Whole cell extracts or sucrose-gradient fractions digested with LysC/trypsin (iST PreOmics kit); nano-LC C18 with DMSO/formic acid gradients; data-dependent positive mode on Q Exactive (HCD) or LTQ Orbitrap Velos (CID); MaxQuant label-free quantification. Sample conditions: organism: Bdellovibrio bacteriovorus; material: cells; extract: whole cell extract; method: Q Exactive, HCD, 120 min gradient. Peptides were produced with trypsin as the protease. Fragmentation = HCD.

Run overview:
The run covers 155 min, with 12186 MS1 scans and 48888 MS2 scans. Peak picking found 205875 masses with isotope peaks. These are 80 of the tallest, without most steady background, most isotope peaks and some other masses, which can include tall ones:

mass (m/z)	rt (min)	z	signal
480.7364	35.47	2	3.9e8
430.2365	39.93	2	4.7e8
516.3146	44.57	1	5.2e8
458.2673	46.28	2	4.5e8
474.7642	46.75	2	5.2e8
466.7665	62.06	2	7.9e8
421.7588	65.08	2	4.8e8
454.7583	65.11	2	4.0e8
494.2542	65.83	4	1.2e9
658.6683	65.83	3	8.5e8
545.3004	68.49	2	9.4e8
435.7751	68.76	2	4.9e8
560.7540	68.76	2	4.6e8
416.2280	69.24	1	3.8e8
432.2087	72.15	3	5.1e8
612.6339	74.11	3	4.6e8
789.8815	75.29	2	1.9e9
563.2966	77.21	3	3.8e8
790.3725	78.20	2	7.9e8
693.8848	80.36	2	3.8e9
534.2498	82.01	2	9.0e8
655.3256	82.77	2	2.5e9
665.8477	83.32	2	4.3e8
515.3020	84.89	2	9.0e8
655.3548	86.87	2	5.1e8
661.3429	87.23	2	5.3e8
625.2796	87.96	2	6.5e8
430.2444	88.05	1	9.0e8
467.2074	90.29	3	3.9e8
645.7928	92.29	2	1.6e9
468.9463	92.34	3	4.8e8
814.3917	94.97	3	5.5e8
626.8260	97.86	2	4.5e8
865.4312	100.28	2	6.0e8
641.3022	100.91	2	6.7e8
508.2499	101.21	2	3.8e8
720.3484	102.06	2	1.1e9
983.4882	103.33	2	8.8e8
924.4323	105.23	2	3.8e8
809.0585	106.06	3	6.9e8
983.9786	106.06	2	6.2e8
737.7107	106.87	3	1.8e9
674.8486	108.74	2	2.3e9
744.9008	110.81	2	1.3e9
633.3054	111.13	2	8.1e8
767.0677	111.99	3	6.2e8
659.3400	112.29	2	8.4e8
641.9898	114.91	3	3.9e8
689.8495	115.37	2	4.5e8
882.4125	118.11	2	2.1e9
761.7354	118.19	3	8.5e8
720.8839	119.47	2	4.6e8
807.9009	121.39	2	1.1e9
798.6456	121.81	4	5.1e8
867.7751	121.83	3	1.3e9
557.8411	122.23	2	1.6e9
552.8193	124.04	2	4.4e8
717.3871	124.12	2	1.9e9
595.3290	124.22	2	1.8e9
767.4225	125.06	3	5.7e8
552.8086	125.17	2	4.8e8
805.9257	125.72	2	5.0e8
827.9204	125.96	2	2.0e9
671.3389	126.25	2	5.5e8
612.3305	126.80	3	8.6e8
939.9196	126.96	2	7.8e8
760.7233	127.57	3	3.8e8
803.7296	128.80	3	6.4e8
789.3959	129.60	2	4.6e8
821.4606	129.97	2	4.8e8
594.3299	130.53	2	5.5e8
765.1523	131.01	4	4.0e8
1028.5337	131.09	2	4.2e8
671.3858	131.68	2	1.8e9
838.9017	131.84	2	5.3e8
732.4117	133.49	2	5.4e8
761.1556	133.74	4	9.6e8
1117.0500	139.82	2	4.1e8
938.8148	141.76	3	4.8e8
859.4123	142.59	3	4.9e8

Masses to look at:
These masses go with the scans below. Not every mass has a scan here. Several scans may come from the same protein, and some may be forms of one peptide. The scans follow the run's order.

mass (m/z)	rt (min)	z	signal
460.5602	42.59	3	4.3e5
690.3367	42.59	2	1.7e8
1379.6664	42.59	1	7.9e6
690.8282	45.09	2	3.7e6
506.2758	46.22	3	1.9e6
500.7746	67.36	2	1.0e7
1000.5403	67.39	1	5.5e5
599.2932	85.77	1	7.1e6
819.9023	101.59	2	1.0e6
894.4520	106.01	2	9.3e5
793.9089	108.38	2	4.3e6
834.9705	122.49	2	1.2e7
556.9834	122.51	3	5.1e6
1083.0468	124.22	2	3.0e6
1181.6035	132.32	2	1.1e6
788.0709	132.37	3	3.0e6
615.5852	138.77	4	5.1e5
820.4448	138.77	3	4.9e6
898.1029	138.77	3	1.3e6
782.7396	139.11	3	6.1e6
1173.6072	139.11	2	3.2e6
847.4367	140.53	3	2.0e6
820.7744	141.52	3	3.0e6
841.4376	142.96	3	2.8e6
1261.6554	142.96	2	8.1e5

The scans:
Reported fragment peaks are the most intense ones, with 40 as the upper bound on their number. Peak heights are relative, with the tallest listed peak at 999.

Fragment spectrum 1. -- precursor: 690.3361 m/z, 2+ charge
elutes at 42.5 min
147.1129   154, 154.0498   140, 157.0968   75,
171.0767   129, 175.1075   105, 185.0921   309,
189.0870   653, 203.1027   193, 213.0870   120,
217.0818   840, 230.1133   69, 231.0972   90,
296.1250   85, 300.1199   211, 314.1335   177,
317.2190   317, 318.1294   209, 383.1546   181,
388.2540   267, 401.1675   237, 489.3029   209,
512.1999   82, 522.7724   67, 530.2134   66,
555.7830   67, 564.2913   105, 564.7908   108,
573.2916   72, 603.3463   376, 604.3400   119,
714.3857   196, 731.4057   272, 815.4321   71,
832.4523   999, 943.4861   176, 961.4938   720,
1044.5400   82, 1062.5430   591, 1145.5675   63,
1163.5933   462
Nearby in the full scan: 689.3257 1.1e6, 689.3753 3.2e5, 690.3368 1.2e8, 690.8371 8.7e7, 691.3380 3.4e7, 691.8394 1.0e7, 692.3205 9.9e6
ID: SETTETQNTAGLK (prob. 0.99)
From: Large ribosomal subunit protein uL3 (rplC, Q6MJ15)
Explained peaks: 147.1129: y1, 175.1075: int. TT-28, 185.0921: int. TT-18, 189.0870: a2, 203.1027: int. TT, 213.0870: int. ET-18, 217.0818: b2, 230.1133: int. TQ, 231.0972: int. ET, 300.1199: b3-18, 317.2190: y3, 318.1294: b3, 388.2540: y4, 401.1675: b4-18, 489.3029: y5, 522.7724: y10-18^2, 530.2134: b5-18, 573.2916: y11-18^2, 603.3463: y6, 731.4057: y7, 815.4321: y8-17, 832.4523: y8, 943.4861: y9-18, 961.4938: y9, 1044.5400: y10-18, 1062.5430: y10, 1163.5933: y11

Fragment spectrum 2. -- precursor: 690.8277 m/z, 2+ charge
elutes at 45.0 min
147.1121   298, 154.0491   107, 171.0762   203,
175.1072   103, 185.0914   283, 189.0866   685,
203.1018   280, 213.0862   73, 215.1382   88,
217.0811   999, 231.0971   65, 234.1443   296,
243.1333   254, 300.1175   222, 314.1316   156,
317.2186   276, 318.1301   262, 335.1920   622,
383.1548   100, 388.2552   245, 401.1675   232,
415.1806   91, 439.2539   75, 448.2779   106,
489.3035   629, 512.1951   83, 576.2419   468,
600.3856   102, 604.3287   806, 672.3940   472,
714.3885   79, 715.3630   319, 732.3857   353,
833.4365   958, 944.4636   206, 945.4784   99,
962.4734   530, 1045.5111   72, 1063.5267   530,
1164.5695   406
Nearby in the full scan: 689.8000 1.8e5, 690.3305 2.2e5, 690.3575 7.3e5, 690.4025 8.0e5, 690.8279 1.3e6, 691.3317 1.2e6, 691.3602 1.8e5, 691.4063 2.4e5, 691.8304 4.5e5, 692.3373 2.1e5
Against scan 1, this peptide measures about 0.98 Da heavier. The peaks in common include that scan's b2, b3, y1, y3, y4 and y5. Moved by the same mass: scan 1's y6 to 604.3287, y7 to 732.3857, y8 to 833.4365, y9 to 962.4734, y10 to 1063.5267.
ID: SETTETQN[Deamidated]TAGLK (prob. 0.99)
From: Large ribosomal subunit protein uL3 (rplC, Q6MJ15)
Explained peaks: 147.1121: y1, 175.1072: int. TT-28, 185.0914: int. TT-18, 189.0866: a2, 203.1018: int. TT, 213.0862: int. ET-18, 217.0811: b2, 231.0971: int. ET, 300.1175: b3-18, 317.2186: y3, 318.1301: b3, 388.2552: y4, 401.1675: b4-18, 489.3035: y5, 604.3287: y6, 715.3630: y7-17, 732.3857: y7, 833.4365: y8, 944.4636: y9-18, 962.4734: y9, 1045.5111: y10-18, 1063.5267: y10, 1164.5695: y11

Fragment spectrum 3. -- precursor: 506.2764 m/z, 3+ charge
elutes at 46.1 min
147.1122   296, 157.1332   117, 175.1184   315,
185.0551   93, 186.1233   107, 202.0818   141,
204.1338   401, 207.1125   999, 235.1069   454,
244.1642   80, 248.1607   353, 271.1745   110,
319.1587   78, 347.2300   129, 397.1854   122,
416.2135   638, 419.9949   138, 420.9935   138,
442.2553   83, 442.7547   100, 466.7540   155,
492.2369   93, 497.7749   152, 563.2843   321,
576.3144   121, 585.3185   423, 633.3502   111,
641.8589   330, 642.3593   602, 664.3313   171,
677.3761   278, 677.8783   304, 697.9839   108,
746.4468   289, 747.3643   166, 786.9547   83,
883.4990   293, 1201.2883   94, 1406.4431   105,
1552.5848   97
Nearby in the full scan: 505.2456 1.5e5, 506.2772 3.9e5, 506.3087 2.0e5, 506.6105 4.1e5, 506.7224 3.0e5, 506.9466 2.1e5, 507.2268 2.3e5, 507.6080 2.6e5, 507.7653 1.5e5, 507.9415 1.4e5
ID: no reliable match

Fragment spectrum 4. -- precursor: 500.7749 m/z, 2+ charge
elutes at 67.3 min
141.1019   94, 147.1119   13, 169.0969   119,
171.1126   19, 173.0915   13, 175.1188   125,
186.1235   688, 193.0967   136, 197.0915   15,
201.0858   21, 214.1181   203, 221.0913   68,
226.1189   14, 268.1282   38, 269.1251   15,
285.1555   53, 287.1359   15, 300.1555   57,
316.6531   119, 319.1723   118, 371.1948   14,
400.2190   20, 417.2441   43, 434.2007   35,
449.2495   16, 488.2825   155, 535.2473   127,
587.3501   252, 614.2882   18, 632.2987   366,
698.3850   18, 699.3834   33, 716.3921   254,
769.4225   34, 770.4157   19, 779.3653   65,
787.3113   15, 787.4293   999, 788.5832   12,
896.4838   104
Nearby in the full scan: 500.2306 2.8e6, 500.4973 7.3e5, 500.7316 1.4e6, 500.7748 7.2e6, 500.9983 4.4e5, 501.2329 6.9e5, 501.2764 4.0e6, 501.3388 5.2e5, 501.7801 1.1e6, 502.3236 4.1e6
ID: NVAEVALER (prob. 0.99)
From: Aspartate ammonia-lyase (aspA, Q6MJC4)
Explained peaks: 171.1126: int. VA, 173.0915: int. AE-28, 175.1188: y1, 186.1235: a2, 197.0915: b2-17, 201.0858: int. AE, 214.1181: b2, 268.1282: b3-17, 285.1555: b3, 287.1359: y2-17, 300.1555: int. VAE, 371.1948: int. AEVA, 400.2190: y3-17, 417.2441: y3, 488.2825: y4, 587.3501: y5, 698.3850: y6-18, 716.3921: y6, 769.4225: y7-18, 787.4293: y7
Probably co-isolated: GYFPTDGSR/2 at m/z 500.23, with 221.0913: b2, 319.1723: y3, 434.2007: y4, 535.2473: y5, 632.2987: y6, 779.3653: y7

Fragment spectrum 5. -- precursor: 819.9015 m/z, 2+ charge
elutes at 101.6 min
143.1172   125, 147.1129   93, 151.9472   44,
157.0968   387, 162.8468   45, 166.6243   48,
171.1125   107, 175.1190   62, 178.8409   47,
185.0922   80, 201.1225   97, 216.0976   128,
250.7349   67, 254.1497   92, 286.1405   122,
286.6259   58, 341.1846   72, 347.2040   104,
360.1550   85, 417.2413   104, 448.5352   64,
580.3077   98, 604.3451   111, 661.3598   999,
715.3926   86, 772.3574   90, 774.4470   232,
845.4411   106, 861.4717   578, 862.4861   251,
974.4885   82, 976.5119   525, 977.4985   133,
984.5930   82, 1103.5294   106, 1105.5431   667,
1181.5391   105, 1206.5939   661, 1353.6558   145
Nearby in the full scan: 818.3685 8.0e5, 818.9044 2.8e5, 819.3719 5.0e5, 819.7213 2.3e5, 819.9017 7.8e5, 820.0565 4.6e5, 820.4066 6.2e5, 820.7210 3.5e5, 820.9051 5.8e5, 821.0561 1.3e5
ID: GVEFTEDSIGSAVATR (prob. 0.99)
From: UPF0178 protein Bd1212 (Bd1212, Q6MNN2)
Explained peaks: 143.1172: int. IG-28, 157.0968: b2, 171.1125: int. IG, 175.1190: y1, 201.1225: int. SI, 216.0976: int. GSA, 286.1405: b3, 347.2040: y3, 604.3451: y6, 661.3598: y7, 774.4470: y8, 861.4717: y9, 976.5119: y10, 1105.5431: y11, 1206.5939: y12, 1353.6558: y13

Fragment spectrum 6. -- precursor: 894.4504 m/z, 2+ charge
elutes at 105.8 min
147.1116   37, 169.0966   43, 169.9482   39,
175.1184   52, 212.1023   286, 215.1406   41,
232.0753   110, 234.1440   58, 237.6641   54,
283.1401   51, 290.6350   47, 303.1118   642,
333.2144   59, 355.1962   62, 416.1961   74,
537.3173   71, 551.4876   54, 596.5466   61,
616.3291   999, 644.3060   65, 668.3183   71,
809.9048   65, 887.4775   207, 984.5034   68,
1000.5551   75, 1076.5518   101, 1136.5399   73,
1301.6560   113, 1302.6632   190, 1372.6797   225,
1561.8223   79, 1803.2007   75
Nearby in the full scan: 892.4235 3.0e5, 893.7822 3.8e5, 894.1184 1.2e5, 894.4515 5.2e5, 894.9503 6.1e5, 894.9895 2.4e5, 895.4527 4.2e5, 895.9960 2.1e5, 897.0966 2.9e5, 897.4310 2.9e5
ID: AC[Carbamidomethyl]ALAN[Deamidated]GELGTIPADVSK (prob. 0.90)
From: Aspartate ammonia-lyase (aspA, Q6MJC4)
Explained peaks: 147.1116: y1, 169.0966: int. PA, 215.1406: int. TI, 232.0753: b2, 234.1440: y2, 303.1118: b3, 333.2144: y3, 416.1961: b4, 616.3291: y6, 887.4775: y9, 1000.5551: y10, 1301.6560: y13, 1372.6797: y14

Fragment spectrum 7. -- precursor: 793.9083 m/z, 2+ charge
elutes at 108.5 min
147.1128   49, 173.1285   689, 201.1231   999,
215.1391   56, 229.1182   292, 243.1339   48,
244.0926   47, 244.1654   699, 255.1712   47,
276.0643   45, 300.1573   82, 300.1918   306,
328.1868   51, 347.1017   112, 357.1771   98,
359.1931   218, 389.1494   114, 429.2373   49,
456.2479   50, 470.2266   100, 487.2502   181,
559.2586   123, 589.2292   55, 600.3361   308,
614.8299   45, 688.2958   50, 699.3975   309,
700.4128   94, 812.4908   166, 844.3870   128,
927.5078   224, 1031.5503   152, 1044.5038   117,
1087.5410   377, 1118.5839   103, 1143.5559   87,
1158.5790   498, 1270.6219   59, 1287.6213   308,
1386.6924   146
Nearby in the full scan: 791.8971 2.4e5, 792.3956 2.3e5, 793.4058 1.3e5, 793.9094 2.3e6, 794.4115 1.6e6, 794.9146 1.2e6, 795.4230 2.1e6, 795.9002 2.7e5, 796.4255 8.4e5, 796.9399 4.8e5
ID: SLVEAC[Carbamidomethyl]DIVLQDPK (prob. 0.99)
From: Aspartate ammonia-lyase (aspA, Q6MJC4)
Explained peaks: 147.1128: y1, 173.1285: a2, 201.1231: b2, 229.1182: int. VE, 244.0926: int. QD, 244.1654: y2, 276.0643: int. C[Carbamidomethyl]D, 300.1573: int. VEA, 300.1918: b3, 328.1868: int. DIV, 347.1017: int. AC[Carbamidomethyl]D, 357.1771: int. LQD, 359.1931: y3, 389.1494: int. C[Carbamidomethyl]DI, 429.2373: b4, 456.2479: int. VLQD, 470.2266: y4-17, 487.2502: y4, 600.3361: y5, 699.3975: y6, 812.4908: y7, 927.5078: y8, 1087.5410: y9, 1158.5790: y10, 1287.6213: y11, 1386.6924: y12

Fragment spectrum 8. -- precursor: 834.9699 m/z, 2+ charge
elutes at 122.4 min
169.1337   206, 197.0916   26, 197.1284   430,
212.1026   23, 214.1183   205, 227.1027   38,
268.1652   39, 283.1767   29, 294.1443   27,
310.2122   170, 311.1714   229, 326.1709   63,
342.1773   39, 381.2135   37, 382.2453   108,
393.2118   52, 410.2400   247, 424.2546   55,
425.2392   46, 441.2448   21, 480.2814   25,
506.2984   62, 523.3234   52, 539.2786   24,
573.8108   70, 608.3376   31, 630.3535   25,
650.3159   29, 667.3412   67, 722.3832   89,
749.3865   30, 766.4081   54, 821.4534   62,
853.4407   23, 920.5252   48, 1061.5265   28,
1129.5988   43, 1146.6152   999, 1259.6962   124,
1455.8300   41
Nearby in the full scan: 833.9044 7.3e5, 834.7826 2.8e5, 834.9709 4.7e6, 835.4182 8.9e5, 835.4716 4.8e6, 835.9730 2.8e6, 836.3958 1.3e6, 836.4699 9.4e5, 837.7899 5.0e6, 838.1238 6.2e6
ID: VNPVIPEVVNQVSFK (prob. 0.99)
From: Aspartate ammonia-lyase (aspA, Q6MJC4)
Explained peaks: 169.1337: int. PV-28, 197.0916: b2-17, 197.1284: int. PV, 212.1026: int. NP, 214.1183: b2, 227.1027: int. PE, 283.1767: a3, 294.1443: b3-17, 310.2122: int. PVI, 311.1714: b3, 326.1709: int. PEV, 342.1773: int. VNQ, 381.2135: y3, 382.2453: a4, 393.2118: b4-17, 410.2400: b4, 424.2546: int. NPVI, 425.2392: int. PEVV, 441.2448: int. VVNQ, 480.2814: y4, 506.2984: b5-17, 523.3234: b5, 539.2786: int. PEVVN, 573.8108: y10^2, 608.3376: y5, 630.3535: y11^2, 667.3412: int. PEVVNQ, 722.3832: y6, 821.4534: y7, 920.5252: y8, 1129.5988: y10-17, 1146.6152: y10, 1259.6962: y11, 1455.8300: y13

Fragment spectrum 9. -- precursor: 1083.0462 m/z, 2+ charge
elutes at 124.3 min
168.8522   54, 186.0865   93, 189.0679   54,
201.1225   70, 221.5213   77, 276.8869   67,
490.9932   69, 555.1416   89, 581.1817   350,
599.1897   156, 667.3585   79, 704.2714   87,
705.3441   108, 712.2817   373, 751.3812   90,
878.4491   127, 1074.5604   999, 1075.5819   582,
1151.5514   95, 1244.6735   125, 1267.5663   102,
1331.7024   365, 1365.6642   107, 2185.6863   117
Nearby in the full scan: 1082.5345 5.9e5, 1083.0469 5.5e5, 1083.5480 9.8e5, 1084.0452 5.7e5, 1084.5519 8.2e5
ID: AMENFQISGIPVGANQSFVR (prob. 0.60)
From: Aspartate ammonia-lyase (aspA, Q6MJC4), if the peptide is right
Explained peaks: 704.2714: b6-17, 878.4491: y8, 1074.5604: y10, 1244.6735: y12, 1331.7024: y13

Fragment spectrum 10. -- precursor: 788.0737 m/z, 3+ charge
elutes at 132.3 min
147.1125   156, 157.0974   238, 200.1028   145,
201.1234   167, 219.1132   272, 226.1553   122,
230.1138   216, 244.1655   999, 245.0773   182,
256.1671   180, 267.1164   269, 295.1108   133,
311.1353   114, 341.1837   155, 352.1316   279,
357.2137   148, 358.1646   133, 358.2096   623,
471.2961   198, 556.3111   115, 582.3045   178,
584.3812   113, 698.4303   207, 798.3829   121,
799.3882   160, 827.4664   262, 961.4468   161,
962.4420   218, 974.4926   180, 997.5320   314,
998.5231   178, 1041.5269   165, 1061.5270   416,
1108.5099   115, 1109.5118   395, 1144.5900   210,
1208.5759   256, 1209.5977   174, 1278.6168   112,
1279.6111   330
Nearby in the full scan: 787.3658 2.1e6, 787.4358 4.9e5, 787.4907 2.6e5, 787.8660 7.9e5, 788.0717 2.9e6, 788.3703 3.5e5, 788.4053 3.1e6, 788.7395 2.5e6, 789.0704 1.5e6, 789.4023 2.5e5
ID: GVVTQAQLDELFSM[Oxidation]ENLLNPK (prob. 0.99)
From: Aspartate ammonia-lyase (aspA, Q6MJC4)
Explained peaks: 147.1125: y1, 157.0974: b2, 200.1028: int. QA, 201.1234: int. VT, 226.1553: y2-18, 230.1138: int. TQ, 244.1655: y2, 245.0773: int. DE, 256.1671: b3, 341.1837: y3-17, 357.2137: b4, 358.1646: int. LDE, 358.2096: y3, 471.2961: y4, 556.3111: b6, 584.3812: y5, 698.4303: y6, 827.4664: y7, 974.4926: y8, 997.5320: y9-64, 1041.5269: b10, 1061.5270: y9, 1144.5900: y20-17^2
Probably co-isolated: YMGLFYTDYFPR/2 at m/z 786.86, with 295.1108: b2, 352.1316: b3, 582.3045: y4, 798.3829: y6, 961.4468: y7, 1108.5099: y8, 1278.6168: y10

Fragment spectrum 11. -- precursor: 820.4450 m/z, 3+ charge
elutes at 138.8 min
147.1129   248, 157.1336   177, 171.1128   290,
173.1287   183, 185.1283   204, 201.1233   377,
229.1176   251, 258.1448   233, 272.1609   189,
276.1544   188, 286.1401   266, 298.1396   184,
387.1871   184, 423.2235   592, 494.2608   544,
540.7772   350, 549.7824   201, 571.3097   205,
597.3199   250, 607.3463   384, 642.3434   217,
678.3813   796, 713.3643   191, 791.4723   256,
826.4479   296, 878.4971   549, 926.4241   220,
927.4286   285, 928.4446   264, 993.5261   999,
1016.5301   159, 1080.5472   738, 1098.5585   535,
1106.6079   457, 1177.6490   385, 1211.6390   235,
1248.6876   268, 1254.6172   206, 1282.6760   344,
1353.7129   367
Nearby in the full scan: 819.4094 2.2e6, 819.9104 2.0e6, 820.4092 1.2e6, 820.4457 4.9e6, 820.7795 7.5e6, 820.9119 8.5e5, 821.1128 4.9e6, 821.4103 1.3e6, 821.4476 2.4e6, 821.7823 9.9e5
ID: VALYEHLNGTLAALDSLALAFEK (prob. 0.99)
From: Aspartate ammonia-lyase (aspA, Q6MJC4)
Explained peaks: 147.1129: y1, 157.1336: int. AL-28, 171.1128: b2, 173.1287: int. SL-28, 185.1283: int. AL, 201.1233: int. SL, 229.1176: int. LD, 258.1448: y2-18, 272.1609: int. GTL, 276.1544: y2, 387.1871: int. ALDS, 423.2235: y3, 494.2608: y4, 540.7772: b10-18^2, 549.7824: b10^2, 597.3199: b11-18^2, 607.3463: y5, 678.3813: y6, 713.3643: b6, 791.4723: y7, 826.4479: b7, 878.4971: y8, 993.5261: y9, 1080.5472: b10-18, 1098.5585: b10, 1106.6079: y10, 1177.6490: y11, 1211.6390: b11, 1248.6876: y12, 1282.6760: b12, 1353.7129: b13

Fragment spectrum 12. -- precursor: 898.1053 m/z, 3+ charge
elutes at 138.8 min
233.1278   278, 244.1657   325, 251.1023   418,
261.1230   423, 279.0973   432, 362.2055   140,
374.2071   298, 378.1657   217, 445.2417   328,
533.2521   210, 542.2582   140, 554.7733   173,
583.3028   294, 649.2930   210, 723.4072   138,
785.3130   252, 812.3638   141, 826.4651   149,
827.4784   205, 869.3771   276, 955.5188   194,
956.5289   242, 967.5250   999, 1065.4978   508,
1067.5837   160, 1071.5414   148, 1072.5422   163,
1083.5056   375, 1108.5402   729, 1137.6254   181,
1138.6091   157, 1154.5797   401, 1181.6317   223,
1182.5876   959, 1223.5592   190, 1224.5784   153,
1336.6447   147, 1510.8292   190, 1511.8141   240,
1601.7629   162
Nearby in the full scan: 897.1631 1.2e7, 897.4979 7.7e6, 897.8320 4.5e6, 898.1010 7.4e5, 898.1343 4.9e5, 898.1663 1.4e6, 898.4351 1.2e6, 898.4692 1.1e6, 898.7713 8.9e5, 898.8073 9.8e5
ID: DYVMNSIGIVTYLDPIIGHDEGDR (prob. 0.90)
From: Aspartate ammonia-lyase (aspA, Q6MJC4)
Explained peaks: 251.1023: a2, 279.0973: b2, 378.1657: b3, 554.7733: y10^2, 785.3130: y7, 1108.5402: y10, 1223.5592: y11, 1336.6447: y12
Probably co-isolated: RFDTEYGLTVPYLAVPFTFLNTK/3 at m/z 898.14, with 362.2055: y3, 649.2930: b5, 723.4072: y6, 869.3771: b7, 967.5250: y8, 1083.5056: b9, 1137.6254: y10, 1510.8292: y13

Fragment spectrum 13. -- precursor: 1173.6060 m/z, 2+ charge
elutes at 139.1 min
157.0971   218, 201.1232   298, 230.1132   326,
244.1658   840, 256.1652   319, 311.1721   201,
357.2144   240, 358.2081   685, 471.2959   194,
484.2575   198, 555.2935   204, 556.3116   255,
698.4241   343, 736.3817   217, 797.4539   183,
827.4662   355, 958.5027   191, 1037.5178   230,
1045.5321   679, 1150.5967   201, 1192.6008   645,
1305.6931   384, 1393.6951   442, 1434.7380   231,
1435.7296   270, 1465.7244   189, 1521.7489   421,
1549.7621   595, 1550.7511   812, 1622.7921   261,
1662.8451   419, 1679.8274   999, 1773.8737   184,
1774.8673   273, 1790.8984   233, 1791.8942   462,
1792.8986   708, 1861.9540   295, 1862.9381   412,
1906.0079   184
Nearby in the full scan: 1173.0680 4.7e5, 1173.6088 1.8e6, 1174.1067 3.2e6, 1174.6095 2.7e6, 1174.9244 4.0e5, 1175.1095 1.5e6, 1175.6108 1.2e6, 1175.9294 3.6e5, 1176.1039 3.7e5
Against scan 10, this peptide measures about 16.00 Da lighter. Recurring here: that scan's b3, b4, b6, y2, y3, y4, y6 and y7. Moved by the same mass: scan 10's y8 to 958.5027, y9 to 1045.5321.
ID: GVVTQAQLDELFSMENLLNPK (prob. 0.99)
From: Aspartate ammonia-lyase (aspA, Q6MJC4)
Explained peaks: 157.0971: b2, 201.1232: int. VT, 230.1132: int. TQ, 244.1658: y2, 256.1652: b3, 357.2144: b4, 358.2081: y3, 471.2959: y4, 556.3116: b6, 698.4241: y6, 797.4539: b8, 827.4662: y7, 958.5027: y8, 1037.5178: y18-17^2, 1045.5321: y9, 1192.6008: y10, 1305.6931: y11, 1434.7380: y12, 1435.7296: y12 iso1, 1549.7621: y13, 1662.8451: y14, 1773.8737: y15-17, 1774.8673: y15-17 iso1, 1790.8984: y15, 1791.8942: y15 iso1, 1792.8986: y15 iso2, 1861.9540: y16

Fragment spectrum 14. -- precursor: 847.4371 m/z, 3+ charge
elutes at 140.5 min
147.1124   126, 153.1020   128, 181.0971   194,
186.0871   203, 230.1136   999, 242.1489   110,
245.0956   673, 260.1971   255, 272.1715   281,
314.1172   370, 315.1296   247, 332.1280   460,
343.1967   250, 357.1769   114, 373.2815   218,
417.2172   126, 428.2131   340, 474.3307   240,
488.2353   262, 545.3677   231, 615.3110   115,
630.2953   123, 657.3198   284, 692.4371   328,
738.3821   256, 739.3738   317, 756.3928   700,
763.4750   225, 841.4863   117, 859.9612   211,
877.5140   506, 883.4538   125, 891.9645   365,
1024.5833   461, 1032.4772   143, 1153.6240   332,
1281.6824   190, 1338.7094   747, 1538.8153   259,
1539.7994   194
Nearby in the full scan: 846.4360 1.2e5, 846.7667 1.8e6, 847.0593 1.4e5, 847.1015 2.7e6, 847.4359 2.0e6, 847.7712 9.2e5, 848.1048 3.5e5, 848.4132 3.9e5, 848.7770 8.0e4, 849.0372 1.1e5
ID: TQLQDAVPM[Oxidation]SLGQEFNAFATLLK with an M+2 precursor (prob. 0.99)
From: Aspartate ammonia-lyase (aspA, Q6MJC4)
Explained peaks: 147.1124: y1, 186.0871: int. GQ, 230.1136: b2, 242.1489: int. QL, 245.0956: int. PM[Oxidation], 260.1971: y2, 314.1172: int. PM[Oxidation]S-18, 315.1296: int. QDA, 332.1280: int. PM[Oxidation]S, 343.1967: b3, 357.1769: int. LQD, 373.2815: y3, 428.2131: int. LQDA, 474.3307: y4, 545.3677: y5, 630.2953: int. PM[Oxidation]SLGQ, 657.3198: b6, 692.4371: y6, 738.3821: b7-18, 739.3738: b7-17, 756.3928: b7, 763.4750: y7, 859.9612: y16-64^2, 877.5140: y8, 883.4538: y16-17^2, 891.9645: y16^2, 1024.5833: y9, 1153.6240: y10, 1281.6824: y11, 1338.7094: y12, 1538.8153: y14

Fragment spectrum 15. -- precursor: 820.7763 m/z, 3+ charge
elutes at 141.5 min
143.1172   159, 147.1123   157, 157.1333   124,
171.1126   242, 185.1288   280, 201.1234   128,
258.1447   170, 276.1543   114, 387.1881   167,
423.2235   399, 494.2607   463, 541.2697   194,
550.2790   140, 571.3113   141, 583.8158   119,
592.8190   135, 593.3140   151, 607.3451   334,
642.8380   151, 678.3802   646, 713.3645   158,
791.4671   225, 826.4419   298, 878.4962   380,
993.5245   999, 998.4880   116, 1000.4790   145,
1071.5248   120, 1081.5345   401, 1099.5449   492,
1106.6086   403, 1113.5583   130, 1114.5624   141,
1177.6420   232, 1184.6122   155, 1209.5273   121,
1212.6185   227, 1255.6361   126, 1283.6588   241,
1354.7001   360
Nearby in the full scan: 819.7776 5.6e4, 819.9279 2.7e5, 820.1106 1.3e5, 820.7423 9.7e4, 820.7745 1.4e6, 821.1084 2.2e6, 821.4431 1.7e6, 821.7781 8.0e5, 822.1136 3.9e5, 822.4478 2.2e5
Compared with scan 11, this peptide measures about 0.99 Da heavier. Recurring here: scan 11's y4, y5, y6, y7, y8, y9, y10 and y11. Shifted by that mass, divided by the ion's charge: that scan's b10 to 1099.5449, b10^2 to 550.2790, b11 to 1212.6185, b12 to 1283.6588, b13 to 1354.7001.
ID: VALYEHLN[Deamidated]GTLAALDSLALAFEK (prob. 0.95)
From: Aspartate ammonia-lyase (aspA, Q6MJC4)
Explained peaks: 143.1172: a2, 147.1123: y1, 157.1333: int. AL-28, 171.1126: b2, 185.1288: int. AL, 201.1234: int. SL, 258.1447: y2-18, 276.1543: y2, 387.1881: int. LN[Deamidated]GT, 423.2235: y3, 494.2607: y4, 541.2697: b10-18^2, 550.2790: b10^2, 607.3451: y5, 678.3802: y6, 713.3645: b6, 791.4671: y7, 826.4419: b7, 878.4962: y8, 993.5245: y9, 998.4880: b9, 1081.5345: b10-18, 1099.5449: b10, 1106.6086: y10, 1177.6420: y11, 1212.6185: b11, 1283.6588: b12, 1354.7001: b13

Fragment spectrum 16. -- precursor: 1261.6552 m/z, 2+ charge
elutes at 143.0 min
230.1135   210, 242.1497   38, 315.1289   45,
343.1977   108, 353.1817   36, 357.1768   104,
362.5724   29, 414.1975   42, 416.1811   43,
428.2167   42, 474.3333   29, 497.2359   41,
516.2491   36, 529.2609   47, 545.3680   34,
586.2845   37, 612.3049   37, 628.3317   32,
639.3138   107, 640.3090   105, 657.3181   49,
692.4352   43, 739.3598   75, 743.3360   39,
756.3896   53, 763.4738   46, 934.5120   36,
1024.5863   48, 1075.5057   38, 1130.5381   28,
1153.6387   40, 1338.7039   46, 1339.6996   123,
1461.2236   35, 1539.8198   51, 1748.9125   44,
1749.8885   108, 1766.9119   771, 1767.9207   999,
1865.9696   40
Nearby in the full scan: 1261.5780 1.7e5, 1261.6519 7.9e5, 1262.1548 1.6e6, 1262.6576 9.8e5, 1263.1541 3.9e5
ID: TQLQDAVPMSLGQEFNAFATLLK (prob. 0.99)
From: Aspartate ammonia-lyase (aspA, Q6MJC4)
Explained peaks: 230.1135: b2, 242.1497: int. QL, 315.1289: int. QDA, 343.1977: b3, 357.1768: int. LQD, 414.1975: int. QDAV, 428.2167: int. LQDA, 474.3333: y4, 545.3680: y5, 586.2845: b5, 639.3138: b6-18, 657.3181: b6, 692.4352: y6, 739.3598: b7-17, 756.3896: b7, 763.4738: y7, 1024.5863: y9, 1153.6387: y10, 1338.7039: y12, 1748.9125: y16-18, 1749.8885: y16-17, 1766.9119: y16, 1767.9207: y16 iso1, 1865.9696: y17

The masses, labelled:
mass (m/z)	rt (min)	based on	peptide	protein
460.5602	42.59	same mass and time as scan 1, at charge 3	SETTETQNTAGLK	rplC
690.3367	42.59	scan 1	SETTETQNTAGLK	rplC
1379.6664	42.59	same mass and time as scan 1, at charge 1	SETTETQNTAGLK	rplC
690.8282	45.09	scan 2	SETTETQN[Deamidated]TAGLK	rplC
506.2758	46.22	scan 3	unlabelled	-
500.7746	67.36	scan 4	NVAEVALER	aspA
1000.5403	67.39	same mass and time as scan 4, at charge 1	NVAEVALER	aspA
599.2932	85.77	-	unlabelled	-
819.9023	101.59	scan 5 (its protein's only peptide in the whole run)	GVEFTEDSIGSAVATR	Bd1212 (rests on one peptide)
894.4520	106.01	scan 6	AC[Carbamidomethyl]ALAN[Deamidated]GELGTIPADVSK	aspA
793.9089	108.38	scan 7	SLVEAC[Carbamidomethyl]DIVLQDPK	aspA
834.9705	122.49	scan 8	VNPVIPEVVNQVSFK	aspA
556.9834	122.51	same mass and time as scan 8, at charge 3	VNPVIPEVVNQVSFK	aspA
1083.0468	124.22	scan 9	AMENFQISGIPVGANQSFVR (uncertain)	aspA, if the peptide is right
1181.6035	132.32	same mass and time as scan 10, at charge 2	GVVTQAQLDELFSM[Oxidation]ENLLNPK	aspA
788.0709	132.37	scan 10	GVVTQAQLDELFSM[Oxidation]ENLLNPK	aspA
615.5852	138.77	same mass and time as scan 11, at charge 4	VALYEHLNGTLAALDSLALAFEK	aspA
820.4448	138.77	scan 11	VALYEHLNGTLAALDSLALAFEK	aspA
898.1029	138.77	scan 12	DYVMNSIGIVTYLDPIIGHDEGDR	aspA
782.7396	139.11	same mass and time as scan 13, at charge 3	GVVTQAQLDELFSMENLLNPK	aspA
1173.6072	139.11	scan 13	GVVTQAQLDELFSMENLLNPK	aspA
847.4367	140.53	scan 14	TQLQDAVPM[Oxidation]SLGQEFNAFATLLK with an M+2 precursor	aspA
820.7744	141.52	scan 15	VALYEHLN[Deamidated]GTLAALDSLALAFEK	aspA
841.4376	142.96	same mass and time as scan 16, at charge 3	TQLQDAVPMSLGQEFNAFATLLK	aspA
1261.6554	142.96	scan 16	TQLQDAVPMSLGQEFNAFATLLK	aspA

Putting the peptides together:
- Scans 4, 6, 7, 8, 10, 11, 12, 13, 14, 15 and 16: 8 peptides of Aspartate ammonia-lyase (aspA, Q6MJC4). These scans cover residues 60-91, 158-180, 194-216, 332-346, 407-430 and 441-470 of its 476 residues. Scan 9 may belong here too.